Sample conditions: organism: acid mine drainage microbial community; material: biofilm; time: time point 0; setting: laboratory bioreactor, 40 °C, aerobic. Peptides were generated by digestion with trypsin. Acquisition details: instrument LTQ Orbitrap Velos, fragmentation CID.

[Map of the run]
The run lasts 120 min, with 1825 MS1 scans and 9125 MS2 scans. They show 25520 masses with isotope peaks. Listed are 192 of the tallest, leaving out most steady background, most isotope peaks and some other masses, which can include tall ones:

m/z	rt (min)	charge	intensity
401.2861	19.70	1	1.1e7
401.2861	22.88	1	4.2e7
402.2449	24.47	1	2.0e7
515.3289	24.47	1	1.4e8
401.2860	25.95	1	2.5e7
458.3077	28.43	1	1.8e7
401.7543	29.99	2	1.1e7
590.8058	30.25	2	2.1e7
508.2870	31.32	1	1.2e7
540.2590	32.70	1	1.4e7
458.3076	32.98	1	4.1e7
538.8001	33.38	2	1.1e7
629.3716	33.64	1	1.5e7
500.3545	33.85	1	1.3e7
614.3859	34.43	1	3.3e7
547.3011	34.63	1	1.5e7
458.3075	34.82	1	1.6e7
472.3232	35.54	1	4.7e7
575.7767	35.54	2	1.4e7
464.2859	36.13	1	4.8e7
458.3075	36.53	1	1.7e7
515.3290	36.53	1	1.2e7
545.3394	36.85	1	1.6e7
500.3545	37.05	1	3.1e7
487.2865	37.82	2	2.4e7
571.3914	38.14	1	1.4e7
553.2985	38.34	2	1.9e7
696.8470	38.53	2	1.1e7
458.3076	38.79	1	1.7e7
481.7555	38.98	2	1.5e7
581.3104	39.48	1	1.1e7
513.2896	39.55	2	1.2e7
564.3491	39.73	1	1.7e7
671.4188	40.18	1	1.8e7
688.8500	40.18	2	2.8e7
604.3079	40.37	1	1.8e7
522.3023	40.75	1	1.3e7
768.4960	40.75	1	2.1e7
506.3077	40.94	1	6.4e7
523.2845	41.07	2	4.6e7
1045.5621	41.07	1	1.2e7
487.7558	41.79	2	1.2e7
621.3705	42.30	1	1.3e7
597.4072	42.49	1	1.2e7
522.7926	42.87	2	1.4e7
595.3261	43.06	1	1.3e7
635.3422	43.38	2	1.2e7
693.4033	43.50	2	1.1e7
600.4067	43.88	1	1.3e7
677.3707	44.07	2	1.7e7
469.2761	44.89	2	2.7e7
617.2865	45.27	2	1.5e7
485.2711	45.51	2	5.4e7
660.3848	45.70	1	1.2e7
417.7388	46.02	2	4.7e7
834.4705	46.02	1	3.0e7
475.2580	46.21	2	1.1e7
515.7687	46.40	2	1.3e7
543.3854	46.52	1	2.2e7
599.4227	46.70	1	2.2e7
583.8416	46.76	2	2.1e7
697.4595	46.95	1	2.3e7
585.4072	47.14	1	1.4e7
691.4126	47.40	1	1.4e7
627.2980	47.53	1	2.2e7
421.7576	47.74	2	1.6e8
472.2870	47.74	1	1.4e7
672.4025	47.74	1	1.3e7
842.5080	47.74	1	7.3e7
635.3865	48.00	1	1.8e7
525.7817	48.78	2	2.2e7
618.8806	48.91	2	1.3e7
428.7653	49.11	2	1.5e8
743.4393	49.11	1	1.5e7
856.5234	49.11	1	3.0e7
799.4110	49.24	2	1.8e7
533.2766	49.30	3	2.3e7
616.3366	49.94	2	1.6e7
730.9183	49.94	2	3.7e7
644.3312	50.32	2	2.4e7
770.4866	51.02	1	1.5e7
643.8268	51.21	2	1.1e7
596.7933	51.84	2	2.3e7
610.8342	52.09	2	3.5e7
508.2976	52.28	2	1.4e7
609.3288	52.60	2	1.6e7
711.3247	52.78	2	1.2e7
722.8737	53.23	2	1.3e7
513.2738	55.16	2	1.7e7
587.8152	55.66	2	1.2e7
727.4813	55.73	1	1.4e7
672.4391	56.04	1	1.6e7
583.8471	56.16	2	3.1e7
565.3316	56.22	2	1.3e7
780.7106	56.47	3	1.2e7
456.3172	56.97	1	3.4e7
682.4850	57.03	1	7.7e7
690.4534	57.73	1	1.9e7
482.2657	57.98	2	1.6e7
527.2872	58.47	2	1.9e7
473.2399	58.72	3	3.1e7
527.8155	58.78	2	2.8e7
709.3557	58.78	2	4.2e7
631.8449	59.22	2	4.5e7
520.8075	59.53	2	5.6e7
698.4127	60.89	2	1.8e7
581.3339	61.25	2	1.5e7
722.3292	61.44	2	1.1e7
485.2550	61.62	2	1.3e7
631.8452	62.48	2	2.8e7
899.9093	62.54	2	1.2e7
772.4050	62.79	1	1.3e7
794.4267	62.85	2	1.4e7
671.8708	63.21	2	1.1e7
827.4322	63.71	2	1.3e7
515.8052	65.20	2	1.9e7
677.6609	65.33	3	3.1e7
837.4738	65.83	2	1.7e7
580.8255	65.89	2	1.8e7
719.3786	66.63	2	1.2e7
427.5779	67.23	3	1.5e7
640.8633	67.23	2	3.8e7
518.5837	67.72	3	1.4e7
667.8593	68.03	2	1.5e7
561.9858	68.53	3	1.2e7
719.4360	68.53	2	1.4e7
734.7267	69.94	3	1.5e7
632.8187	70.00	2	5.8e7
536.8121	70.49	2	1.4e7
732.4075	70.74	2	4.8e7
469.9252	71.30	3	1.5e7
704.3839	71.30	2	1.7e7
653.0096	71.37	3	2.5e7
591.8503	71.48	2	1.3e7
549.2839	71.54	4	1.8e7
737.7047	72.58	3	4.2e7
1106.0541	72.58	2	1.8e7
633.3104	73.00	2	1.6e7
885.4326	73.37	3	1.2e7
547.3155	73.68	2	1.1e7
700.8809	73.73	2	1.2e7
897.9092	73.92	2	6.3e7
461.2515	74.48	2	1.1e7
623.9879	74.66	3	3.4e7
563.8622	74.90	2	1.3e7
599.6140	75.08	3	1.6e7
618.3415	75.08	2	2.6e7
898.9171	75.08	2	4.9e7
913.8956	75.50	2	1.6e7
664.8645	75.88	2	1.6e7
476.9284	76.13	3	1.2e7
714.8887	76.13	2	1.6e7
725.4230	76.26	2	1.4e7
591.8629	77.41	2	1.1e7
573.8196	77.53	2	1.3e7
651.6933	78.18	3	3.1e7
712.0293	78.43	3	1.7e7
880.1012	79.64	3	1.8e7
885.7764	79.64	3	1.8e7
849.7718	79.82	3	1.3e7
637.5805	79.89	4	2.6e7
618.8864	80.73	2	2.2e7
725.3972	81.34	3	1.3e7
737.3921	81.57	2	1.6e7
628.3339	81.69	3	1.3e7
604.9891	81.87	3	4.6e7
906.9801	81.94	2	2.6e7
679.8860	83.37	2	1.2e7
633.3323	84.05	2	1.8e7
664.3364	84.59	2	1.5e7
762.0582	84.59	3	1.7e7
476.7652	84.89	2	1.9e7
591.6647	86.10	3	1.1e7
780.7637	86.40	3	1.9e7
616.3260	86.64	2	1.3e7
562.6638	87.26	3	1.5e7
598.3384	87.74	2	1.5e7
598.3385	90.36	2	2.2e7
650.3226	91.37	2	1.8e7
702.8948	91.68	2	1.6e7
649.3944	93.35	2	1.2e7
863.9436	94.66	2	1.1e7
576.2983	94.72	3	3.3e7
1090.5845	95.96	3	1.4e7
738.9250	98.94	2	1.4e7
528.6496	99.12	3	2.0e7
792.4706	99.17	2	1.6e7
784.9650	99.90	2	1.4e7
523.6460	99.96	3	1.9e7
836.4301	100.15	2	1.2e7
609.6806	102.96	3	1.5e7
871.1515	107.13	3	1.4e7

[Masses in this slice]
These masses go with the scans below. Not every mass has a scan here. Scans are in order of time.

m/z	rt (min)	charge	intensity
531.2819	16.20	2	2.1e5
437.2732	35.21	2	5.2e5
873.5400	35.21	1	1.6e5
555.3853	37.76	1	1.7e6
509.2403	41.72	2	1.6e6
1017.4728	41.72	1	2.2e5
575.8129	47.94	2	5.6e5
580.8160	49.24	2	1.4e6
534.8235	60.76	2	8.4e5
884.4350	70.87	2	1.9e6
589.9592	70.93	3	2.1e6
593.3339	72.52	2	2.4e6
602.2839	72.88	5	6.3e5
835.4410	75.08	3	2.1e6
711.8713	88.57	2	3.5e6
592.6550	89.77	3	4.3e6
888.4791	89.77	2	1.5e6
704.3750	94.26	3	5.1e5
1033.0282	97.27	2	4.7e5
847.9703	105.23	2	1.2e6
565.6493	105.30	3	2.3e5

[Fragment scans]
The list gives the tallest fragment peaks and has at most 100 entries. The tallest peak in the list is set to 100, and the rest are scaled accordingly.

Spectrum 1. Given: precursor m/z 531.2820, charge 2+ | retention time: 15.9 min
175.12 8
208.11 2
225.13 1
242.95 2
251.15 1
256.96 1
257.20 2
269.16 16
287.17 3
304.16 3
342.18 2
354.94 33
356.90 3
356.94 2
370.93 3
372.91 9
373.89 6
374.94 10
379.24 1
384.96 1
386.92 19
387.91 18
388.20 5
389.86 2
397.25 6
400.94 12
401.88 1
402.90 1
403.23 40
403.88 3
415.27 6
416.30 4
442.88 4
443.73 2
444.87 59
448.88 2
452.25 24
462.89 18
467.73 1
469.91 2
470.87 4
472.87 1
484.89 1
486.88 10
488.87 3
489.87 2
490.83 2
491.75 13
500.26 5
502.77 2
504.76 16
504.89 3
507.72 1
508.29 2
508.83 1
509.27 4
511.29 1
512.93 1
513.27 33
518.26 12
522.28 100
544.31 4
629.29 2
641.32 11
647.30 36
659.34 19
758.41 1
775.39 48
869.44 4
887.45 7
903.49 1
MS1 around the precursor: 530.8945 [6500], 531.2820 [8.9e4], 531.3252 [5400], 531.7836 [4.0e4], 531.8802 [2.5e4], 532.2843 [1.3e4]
Proposed peptides: {"GTKKEDVER": "99%"}
Marked peaks:
175.12 y1
257.20 internal KK
269.16 b3-H2O
287.17 b3
304.16 y2
388.20 y6^2
397.25 b4-H2O
403.23 y3
415.27 b4
443.73 y7-NH3^2
452.25 y7^2
502.77 y8^2
518.26 y4
522.28 precursor-H2O^2
544.31 b5
629.29 y5-H2O
641.32 b6-H2O
647.30 y5
659.34 b6
758.41 b7
775.39 y6
869.44 b8-H2O
887.45 b8
903.49 y7

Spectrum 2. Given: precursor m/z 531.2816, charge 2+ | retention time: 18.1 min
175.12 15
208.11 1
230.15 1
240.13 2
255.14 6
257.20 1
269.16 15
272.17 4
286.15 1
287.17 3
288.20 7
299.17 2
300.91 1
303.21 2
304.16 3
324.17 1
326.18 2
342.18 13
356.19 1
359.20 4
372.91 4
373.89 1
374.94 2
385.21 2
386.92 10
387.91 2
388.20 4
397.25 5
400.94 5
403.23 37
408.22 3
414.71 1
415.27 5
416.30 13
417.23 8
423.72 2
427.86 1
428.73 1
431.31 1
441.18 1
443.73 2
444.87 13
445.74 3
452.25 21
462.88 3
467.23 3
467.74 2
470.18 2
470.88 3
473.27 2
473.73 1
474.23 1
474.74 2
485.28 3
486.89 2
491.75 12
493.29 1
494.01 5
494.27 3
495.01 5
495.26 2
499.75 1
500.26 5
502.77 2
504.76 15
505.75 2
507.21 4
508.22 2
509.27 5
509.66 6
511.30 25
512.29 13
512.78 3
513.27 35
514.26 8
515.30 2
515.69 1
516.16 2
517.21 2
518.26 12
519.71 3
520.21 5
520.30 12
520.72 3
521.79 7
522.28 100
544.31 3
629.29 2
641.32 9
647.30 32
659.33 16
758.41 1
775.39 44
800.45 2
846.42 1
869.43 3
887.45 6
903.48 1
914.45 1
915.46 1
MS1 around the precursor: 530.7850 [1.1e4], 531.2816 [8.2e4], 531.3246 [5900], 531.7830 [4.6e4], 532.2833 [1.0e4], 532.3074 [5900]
Same precursor as scan 1, but 2 min later. The peaks in common include scan 1's y3, y4, y5, y6, y6^2, y7, y7^2 and y8^2.
Proposed peptides: {"GTKKEDVER": "99%"}
Marked peaks:
175.12 y1
230.15 internal TK
257.20 internal KK
269.16 b3-H2O
286.15 y2-H2O
287.17 b3
304.16 y2
388.20 y6^2
397.25 b4-H2O
403.23 y3
415.27 b4
443.73 y7-NH3^2
452.25 y7^2
502.77 y8^2
518.26 y4
522.28 precursor-H2O^2
544.31 b5
629.29 y5-H2O
641.32 b6-H2O
647.30 y5
659.33 b6
758.41 b7
775.39 y6
869.43 b8-H2O
887.45 b8
903.48 y7

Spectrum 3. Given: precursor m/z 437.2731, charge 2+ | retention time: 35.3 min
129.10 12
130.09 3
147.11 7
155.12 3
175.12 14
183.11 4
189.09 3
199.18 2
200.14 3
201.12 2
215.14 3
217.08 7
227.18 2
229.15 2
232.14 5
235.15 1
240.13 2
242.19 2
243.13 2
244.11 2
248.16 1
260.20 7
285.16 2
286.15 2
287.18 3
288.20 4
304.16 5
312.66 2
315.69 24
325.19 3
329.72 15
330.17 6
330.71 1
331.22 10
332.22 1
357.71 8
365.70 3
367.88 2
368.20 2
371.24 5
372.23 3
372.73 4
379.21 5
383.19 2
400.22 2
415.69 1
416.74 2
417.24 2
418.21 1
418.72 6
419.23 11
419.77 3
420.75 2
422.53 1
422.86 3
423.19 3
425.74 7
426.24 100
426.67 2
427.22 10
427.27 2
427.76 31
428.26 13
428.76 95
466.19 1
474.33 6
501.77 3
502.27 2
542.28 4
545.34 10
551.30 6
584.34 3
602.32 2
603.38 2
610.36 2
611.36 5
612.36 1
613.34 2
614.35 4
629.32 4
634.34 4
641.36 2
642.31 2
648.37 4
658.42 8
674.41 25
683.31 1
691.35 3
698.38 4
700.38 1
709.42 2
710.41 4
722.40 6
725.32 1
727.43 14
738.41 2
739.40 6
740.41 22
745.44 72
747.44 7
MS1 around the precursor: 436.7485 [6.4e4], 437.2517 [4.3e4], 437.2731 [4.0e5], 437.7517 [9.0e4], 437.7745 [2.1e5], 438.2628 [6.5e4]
Proposed peptides: {"KAAQ[Deamidated]TILK": "99%"}
Marked peaks:
129.10 y1-H2O
130.09 y1-NH3
147.11 y1
183.11 b2-NH3
200.14 b2
229.15 y4-NH3^2
242.19 y2-H2O
260.20 y2
383.19 b4-NH3
428.26 precursor-H2O^2
428.76 precursor-NH3^2
474.33 y4
603.38 y5
614.35 b6
674.41 y6
709.42 b7-H2O
710.41 b7-NH3
727.43 b7
745.44 y7

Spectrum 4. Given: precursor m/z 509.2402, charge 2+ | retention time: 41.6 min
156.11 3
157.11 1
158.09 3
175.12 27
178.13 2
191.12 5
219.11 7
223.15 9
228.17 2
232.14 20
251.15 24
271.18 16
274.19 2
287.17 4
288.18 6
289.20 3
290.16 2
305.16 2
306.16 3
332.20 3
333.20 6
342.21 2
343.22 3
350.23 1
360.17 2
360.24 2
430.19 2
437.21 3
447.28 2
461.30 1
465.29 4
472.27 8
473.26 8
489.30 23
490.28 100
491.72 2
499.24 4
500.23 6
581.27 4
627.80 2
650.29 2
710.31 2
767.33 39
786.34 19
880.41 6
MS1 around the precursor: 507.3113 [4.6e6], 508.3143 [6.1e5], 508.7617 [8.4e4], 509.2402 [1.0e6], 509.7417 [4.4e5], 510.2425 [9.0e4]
Proposed peptides: {"HLGESFDGR": "99%"}
Marked peaks:
157.11 y1-H2O
158.09 y1-NH3
175.12 y1
219.11 b4^2
223.15 a2
232.14 y2
251.15 b2
290.16 b3-H2O
437.21 b4
500.23 precursor-H2O^2
581.27 y5
710.31 y6
767.33 y7
786.34 b7
880.41 y8

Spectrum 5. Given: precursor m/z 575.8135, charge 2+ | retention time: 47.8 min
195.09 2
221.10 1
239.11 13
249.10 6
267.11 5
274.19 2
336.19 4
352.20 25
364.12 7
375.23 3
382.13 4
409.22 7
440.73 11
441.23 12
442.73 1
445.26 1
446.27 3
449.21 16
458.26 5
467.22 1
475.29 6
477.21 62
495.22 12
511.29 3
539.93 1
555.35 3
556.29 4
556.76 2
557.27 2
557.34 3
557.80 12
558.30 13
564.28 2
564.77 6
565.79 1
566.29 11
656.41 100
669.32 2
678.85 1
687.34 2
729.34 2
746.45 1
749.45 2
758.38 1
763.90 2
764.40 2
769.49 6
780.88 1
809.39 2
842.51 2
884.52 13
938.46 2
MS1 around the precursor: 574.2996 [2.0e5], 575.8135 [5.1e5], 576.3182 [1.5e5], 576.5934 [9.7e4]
Proposed peptides: {"EHDIPIATVR": "99%"}
Marked peaks:
239.11 a2
249.10 b2-H2O
267.11 b2
274.19 y2
364.12 b3-H2O
375.23 y3
382.13 b3
446.27 y4
467.22 a4
477.21 b4-H2O
495.22 b4
511.29 y9^2
656.41 y6
687.34 b6-H2O
758.38 b7-H2O
769.49 y7
884.52 y8

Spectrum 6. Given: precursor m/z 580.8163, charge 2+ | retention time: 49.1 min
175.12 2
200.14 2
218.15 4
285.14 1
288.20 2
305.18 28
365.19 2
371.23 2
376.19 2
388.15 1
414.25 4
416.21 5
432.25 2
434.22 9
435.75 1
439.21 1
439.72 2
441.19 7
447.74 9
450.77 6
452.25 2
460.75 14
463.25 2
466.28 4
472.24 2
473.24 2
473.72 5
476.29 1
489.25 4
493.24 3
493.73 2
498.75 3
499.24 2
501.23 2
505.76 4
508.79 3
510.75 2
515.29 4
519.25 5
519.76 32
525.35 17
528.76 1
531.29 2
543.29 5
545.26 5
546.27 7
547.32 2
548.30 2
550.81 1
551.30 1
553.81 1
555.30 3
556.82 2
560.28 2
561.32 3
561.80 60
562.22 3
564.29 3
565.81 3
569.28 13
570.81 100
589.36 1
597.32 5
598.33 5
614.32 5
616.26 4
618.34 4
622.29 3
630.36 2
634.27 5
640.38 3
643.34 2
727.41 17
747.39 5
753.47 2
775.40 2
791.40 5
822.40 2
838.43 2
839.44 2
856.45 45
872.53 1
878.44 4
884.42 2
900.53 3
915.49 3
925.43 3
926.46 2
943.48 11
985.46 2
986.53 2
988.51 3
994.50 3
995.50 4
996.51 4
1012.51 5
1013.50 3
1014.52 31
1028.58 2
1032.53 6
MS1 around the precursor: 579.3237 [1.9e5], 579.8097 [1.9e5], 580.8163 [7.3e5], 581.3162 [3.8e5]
Proposed peptides: {"GSIREAIESAK": "99%"}
Marked peaks:
200.14 y2-H2O
218.15 y2
305.18 y3
365.19 y7-H2O^2
414.25 b4
416.21 y4-H2O
434.22 y4
452.25 y8^2
472.24 b9^2
498.75 b10-H2O^2
508.79 y9^2
515.29 a5
543.29 b5
614.32 b6
618.34 y6
727.41 b7
747.39 y7
838.43 b8-H2O
839.44 b8-H2O+i
856.45 b8
915.49 a9
926.46 b9-NH3
943.48 b9
996.51 b10-H2O
1014.52 b10

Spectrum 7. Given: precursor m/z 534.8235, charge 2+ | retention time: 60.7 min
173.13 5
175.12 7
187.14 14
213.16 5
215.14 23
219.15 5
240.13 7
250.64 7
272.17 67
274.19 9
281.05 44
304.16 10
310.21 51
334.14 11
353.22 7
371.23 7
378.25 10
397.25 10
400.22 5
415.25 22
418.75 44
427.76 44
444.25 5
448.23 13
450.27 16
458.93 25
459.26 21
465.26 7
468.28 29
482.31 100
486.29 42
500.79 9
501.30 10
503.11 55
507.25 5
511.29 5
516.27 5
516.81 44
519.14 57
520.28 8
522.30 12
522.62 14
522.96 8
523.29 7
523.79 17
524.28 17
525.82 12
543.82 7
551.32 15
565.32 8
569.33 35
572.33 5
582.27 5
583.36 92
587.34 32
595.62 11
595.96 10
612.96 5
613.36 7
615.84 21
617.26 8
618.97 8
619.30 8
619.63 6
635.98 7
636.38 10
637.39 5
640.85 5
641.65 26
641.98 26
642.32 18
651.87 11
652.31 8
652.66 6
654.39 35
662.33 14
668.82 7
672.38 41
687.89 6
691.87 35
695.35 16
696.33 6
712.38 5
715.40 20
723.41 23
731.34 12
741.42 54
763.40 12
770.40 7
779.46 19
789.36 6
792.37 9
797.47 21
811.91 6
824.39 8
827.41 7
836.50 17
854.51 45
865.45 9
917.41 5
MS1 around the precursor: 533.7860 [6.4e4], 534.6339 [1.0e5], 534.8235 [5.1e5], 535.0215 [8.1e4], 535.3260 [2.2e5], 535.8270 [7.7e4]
Proposed peptides: {"LTLSATPIPR": "99%"}
Marked peaks:
175.12 y1
187.14 a2
215.14 b2
272.17 y2
310.21 b3-H2O
397.25 b4-H2O
415.25 b4
418.75 y8-H2O^2
427.76 y8^2
468.28 b5-H2O
482.31 y4
486.29 b5
525.82 precursor-H2O^2
569.33 b6-H2O
583.36 y5
587.34 b6
636.38 y6-H2O
654.39 y6
723.41 y7-H2O
741.42 y7
779.46 b8-H2O
797.47 b8
836.50 y8-H2O
854.51 y8

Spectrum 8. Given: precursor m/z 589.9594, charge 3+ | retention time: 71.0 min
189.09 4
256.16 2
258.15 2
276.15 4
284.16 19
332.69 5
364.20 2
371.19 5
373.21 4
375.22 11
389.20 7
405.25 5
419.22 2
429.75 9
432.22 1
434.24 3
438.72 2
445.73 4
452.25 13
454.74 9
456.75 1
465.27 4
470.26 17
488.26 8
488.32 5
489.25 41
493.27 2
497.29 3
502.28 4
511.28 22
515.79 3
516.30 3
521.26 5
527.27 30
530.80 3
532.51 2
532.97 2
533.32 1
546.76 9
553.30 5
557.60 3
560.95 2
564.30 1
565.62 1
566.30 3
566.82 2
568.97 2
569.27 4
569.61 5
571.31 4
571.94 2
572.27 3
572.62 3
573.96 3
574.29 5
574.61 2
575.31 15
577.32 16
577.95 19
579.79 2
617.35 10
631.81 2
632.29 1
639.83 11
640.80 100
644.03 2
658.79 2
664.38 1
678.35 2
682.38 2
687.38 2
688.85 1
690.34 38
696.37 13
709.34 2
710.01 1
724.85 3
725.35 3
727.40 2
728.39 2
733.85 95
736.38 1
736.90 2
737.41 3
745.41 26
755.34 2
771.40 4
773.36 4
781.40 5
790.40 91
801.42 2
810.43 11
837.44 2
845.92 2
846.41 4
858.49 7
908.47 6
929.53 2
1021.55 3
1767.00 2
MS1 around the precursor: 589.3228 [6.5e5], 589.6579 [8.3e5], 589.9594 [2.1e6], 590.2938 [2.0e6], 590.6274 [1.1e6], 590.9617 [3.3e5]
Proposed peptides: {"STLSVTSDTPDFWRR": "99%"}
Marked peaks:
189.09 b2
284.16 b3-H2O
332.69 y4^2
371.19 b4-H2O
389.20 b4
438.72 y6^2
470.26 b5-H2O
489.25 y7^2
527.27 y13^3
546.76 y8^2
571.31 b6-H2O
632.29 y10-NH3^2
640.80 y10^2
690.34 y11^2
724.85 y12-H2O^2
725.35 y12-H2O^2+i
733.85 y12^2
773.36 b8-H2O
781.40 y13-H2O^2
790.40 y13^2

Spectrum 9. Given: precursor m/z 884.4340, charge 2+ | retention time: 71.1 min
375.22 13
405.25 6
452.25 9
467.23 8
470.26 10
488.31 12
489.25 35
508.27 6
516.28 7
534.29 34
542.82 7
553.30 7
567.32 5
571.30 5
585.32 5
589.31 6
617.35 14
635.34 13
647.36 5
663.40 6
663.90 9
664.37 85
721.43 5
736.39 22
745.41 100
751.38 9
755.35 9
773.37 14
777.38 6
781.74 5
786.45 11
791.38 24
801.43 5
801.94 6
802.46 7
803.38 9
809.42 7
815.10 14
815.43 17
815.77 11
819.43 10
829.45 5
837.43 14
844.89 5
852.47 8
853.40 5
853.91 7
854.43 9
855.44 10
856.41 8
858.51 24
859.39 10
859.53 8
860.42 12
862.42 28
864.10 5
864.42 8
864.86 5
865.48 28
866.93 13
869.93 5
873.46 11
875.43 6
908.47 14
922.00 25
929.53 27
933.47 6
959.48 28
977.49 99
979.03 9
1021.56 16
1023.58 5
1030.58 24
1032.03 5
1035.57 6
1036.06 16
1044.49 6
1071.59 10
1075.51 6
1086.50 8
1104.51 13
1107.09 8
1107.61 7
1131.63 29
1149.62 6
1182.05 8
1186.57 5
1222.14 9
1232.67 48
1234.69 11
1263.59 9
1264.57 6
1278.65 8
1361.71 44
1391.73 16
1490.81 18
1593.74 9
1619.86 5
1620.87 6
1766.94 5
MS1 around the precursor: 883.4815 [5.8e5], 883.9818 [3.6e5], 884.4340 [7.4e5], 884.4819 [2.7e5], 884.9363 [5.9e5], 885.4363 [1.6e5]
Proposed peptides: {"STLSVTSDTPDFWRR": "90%"}
Marked peaks:
470.26 b5-H2O
489.25 y7^2
571.30 b6-H2O
589.31 b6
664.37 y4
773.37 b8-H2O
791.38 b8
875.43 precursor-H2O^2
959.48 y7-H2O
977.49 y7
1086.50 b11-H2O
1104.51 b11
1263.59 y10-NH3
1593.74 b14

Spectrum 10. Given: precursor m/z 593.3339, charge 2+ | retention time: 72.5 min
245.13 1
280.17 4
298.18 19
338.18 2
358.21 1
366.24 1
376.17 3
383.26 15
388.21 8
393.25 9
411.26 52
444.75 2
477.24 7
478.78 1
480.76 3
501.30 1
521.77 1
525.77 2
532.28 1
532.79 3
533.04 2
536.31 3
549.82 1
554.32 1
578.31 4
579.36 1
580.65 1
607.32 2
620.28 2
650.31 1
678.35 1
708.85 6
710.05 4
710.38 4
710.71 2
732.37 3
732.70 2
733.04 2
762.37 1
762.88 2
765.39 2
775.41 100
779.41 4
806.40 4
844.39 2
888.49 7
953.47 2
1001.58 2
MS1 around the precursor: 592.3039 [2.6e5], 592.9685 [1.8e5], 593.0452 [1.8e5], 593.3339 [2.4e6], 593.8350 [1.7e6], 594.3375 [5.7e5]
Proposed peptides: {"SPLLPAGEVFR": "99%"}
Marked peaks:
280.17 b3-H2O
298.18 b3
383.26 a4
388.21 y7^2
393.25 b4-H2O
411.26 b4
444.75 y8^2
501.30 y9^2
549.82 y10^2
607.32 y5
678.35 y6
775.41 y7
888.49 y8
1001.58 y9

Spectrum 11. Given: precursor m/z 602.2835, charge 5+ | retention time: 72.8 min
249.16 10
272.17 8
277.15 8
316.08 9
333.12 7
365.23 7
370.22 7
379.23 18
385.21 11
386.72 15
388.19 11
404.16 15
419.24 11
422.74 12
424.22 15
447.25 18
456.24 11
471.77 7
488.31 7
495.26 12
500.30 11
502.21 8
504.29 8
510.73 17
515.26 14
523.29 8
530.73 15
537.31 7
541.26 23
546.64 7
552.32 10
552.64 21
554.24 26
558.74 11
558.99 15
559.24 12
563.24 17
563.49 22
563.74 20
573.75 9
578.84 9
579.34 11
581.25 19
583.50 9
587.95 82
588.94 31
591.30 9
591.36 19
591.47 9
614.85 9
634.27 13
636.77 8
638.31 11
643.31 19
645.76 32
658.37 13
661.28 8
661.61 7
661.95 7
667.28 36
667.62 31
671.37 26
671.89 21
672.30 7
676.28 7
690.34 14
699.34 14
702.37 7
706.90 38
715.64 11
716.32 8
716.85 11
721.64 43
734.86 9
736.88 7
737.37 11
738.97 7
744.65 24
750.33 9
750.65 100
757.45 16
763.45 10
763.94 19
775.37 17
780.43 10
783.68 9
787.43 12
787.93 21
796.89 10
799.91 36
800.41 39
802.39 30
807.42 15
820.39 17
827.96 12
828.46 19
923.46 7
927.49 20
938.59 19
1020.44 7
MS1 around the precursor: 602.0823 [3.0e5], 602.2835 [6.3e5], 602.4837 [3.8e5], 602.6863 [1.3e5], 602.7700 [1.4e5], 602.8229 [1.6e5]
Proposed peptides: no reliable match

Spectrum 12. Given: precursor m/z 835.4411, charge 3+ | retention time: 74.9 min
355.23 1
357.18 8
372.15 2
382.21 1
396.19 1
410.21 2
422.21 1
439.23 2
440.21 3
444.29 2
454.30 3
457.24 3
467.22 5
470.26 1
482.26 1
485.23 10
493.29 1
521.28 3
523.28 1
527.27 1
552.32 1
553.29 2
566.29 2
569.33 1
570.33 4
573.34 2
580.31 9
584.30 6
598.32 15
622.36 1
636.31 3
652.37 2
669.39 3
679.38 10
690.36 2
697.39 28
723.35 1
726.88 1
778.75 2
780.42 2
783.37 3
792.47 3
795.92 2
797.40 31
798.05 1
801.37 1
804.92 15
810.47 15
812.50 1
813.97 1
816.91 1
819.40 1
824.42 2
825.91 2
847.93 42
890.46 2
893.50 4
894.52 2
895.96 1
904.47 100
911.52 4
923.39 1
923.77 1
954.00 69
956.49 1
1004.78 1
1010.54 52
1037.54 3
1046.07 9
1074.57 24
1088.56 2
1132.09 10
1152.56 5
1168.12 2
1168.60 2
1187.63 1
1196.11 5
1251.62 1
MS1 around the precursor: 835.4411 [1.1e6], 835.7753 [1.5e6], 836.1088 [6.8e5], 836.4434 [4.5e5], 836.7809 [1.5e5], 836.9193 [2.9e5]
Proposed peptides: {"IGADGALVITPYYNRPTQ[Deamidated]EGLVR": "60%", "IGADGALVITPYYN[Deamidated]RPTQEGLVR": "30%"}
The doubt is over which residue is modified.
Marked peaks (best match):
357.18 b4
396.19 b5-H2O
444.29 y4
457.24 a6
467.22 b6-H2O
485.23 b6
570.33 a7
573.34 y5
580.31 b7-H2O
598.32 b7
669.39 a8
679.38 b8-H2O
697.39 b8
792.47 b9-H2O
797.40 y13^2
810.47 b9
847.93 y14^2
893.50 b10-H2O
895.96 y15-NH3^2
904.47 y15^2
911.52 b10
954.00 y16^2
1010.54 y17^2
1046.07 y18^2
1074.57 y19^2
1132.09 y20^2
1196.11 y22^2

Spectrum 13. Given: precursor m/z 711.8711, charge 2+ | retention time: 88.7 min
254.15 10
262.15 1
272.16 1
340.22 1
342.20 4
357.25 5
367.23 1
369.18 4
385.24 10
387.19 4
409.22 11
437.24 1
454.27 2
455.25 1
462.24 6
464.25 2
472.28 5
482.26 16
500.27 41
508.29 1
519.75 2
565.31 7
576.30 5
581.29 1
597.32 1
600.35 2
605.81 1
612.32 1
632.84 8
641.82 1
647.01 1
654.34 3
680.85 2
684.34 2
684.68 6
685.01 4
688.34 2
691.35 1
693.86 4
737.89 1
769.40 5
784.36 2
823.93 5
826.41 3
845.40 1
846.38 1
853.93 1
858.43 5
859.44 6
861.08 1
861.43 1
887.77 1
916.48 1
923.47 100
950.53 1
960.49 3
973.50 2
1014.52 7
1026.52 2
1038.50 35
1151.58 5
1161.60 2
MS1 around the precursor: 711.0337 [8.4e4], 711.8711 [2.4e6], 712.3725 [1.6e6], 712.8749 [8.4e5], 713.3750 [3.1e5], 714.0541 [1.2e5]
Proposed peptides: {"GTLLDPGGFGVFSR": "99%"}
Marked peaks:
254.15 b3-H2O
262.15 y2
272.16 b3
342.20 internal LLD
357.25 a4
367.23 b4-H2O
385.24 b4
409.22 y3
462.24 y9^2
472.28 a5
482.26 b5-H2O
500.27 b5
508.29 y4
519.75 y10^2
565.31 y5
576.30 y11^2
597.32 b6
632.84 y12^2
654.34 b7
769.40 y7
826.41 y8
858.43 b9
923.47 y9
1014.52 b11
1038.50 y10
1151.58 y11
1161.60 b12

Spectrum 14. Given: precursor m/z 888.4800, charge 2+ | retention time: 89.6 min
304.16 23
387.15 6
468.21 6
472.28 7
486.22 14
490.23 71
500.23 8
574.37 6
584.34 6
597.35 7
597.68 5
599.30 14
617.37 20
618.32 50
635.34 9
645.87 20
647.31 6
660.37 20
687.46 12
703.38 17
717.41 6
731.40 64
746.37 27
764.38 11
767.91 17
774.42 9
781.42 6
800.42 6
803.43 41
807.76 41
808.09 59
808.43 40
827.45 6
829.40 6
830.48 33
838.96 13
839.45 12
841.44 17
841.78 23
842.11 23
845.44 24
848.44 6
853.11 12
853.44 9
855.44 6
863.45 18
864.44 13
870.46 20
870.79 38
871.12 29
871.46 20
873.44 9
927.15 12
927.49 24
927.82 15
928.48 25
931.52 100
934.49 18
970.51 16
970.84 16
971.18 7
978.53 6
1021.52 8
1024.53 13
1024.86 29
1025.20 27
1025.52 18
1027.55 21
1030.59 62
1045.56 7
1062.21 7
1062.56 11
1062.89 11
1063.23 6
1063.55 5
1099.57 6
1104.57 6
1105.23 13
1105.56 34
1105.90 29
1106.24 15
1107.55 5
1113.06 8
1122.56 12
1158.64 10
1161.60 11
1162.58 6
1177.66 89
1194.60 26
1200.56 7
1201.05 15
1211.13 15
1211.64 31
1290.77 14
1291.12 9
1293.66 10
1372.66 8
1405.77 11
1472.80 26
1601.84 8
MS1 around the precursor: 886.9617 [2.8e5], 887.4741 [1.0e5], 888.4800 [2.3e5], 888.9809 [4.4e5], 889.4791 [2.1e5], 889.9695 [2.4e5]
Proposed peptides: {"VAAEDIFVTVLKGQ[Deamidated]ER": "98%"}
Marked peaks:
304.16 y2
387.15 internal AAED
468.21 b5-H2O
486.22 b5
490.23 y4
599.30 b6
618.32 y5
645.87 y11^2
703.38 y12^2
731.40 y6
746.37 b7
767.91 y13^2
803.43 y14^2
830.48 y7
845.44 b8
928.48 b9-H2O
931.52 y8
1027.55 b10-H2O
1030.59 y9
1045.56 b10
1158.64 b11
1177.66 y10
1405.77 y12
1472.80 b14
1601.84 b15

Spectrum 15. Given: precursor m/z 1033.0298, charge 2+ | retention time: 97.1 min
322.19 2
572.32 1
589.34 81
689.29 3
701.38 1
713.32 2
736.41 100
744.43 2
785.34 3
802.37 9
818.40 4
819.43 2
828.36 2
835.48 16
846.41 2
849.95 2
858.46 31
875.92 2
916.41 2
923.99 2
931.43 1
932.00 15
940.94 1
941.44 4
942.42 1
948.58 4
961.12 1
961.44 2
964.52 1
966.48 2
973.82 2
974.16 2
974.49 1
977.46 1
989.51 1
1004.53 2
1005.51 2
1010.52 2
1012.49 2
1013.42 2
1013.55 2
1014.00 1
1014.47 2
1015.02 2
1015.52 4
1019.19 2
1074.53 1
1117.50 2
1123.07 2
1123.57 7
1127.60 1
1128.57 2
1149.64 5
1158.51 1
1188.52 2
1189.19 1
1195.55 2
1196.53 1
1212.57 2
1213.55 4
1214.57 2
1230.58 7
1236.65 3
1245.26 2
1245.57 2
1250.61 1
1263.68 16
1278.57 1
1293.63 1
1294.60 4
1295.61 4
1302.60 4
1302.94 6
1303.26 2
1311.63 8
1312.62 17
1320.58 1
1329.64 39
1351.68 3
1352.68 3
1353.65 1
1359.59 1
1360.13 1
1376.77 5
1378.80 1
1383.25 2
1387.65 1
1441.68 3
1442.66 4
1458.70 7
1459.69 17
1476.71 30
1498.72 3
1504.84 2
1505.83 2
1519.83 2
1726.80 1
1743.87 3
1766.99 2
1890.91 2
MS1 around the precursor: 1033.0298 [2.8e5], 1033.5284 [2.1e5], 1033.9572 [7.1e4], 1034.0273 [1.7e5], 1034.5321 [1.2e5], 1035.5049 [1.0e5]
Proposed peptides: {"SDFPNQINNSLVFPGIFR": "99%"}
Marked peaks:
322.19 y2
572.32 y5-NH3
589.34 y5
689.29 b6
736.41 y6
785.34 b7-NH3
802.37 b7
835.48 y7
849.95 y15-NH3^2
858.46 y15^2
916.41 b8
932.00 y16^2
948.58 y8
989.51 y17^2
1013.42 b9-NH3
1117.50 b10
1149.64 y10
1212.57 b11-H2O
1213.55 b11-NH3
1230.58 b11
1263.68 y11
1311.63 b12-H2O
1312.62 b12-NH3
1329.64 b12
1376.77 y12
1458.70 b13-H2O
1459.69 b13-NH3
1476.71 b13
1504.84 y13
1743.87 b16
1890.91 b17

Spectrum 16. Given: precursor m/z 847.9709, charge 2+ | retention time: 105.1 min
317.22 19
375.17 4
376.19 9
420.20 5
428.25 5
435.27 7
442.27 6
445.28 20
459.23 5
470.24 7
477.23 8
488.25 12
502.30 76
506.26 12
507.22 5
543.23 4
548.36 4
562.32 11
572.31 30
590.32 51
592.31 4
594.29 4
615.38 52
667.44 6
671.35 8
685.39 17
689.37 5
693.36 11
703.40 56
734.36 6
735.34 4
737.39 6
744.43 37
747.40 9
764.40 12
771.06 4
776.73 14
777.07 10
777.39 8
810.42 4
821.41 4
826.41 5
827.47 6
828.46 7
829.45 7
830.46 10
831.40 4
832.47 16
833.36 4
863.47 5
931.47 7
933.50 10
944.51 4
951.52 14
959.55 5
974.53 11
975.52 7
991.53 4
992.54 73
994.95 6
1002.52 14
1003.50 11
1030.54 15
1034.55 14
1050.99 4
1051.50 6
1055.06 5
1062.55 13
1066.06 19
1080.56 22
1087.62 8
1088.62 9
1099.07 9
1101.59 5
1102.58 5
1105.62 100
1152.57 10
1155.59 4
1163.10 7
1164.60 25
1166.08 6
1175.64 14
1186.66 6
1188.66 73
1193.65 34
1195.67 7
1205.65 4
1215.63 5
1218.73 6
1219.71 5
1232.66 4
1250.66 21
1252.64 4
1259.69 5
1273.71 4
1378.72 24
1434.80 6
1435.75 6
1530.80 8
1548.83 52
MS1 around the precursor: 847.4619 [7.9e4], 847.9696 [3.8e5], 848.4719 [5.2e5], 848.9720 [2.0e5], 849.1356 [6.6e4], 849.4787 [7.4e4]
Proposed peptides: {"FLDTILFTEIGQGLK": "99%"}
Marked peaks:
317.22 y3
376.19 b3
428.25 y4-NH3
445.28 y4
459.23 b4-H2O
477.23 b4
502.30 y5
562.32 a5
572.31 b5-H2O
590.32 b5
615.38 y6
685.39 b6-H2O
703.40 b6
744.43 y7
933.50 b8-H2O
951.52 b8
974.53 y9-H2O
992.54 y9
1062.55 b9-H2O
1080.56 b9
1087.62 y10-H2O
1088.62 y10-H2O+i
1105.62 y10
1175.64 b10-H2O
1193.65 b10
1232.66 b11-H2O
1250.66 b11
1378.72 b12
1435.75 b13
1548.83 b14

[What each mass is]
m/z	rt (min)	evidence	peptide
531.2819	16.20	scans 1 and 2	GTKKEDVER
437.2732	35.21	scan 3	KAAQ[Deamidated]TILK
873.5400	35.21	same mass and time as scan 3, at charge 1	KAAQ[Deamidated]TILK
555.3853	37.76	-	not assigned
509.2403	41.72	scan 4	HLGESFDGR
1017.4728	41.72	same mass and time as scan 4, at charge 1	HLGESFDGR
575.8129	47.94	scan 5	EHDIPIATVR
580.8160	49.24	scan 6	GSIREAIESAK
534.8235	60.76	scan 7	LTLSATPIPR
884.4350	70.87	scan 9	STLSVTSDTPDFWRR
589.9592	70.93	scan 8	STLSVTSDTPDFWRR
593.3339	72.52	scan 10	SPLLPAGEVFR
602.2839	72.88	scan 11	not assigned
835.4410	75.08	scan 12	IGADGALVITPYYNRPTQ[Deamidated]EGLVR (site uncertain)
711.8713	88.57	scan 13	GTLLDPGGFGVFSR
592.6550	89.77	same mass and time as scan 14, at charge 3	VAAEDIFVTVLKGQ[Deamidated]ER
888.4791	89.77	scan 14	VAAEDIFVTVLKGQ[Deamidated]ER
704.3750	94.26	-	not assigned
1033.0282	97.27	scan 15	SDFPNQINNSLVFPGIFR
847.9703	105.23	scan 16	FLDTILFTEIGQGLK
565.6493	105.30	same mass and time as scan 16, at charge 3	FLDTILFTEIGQGLK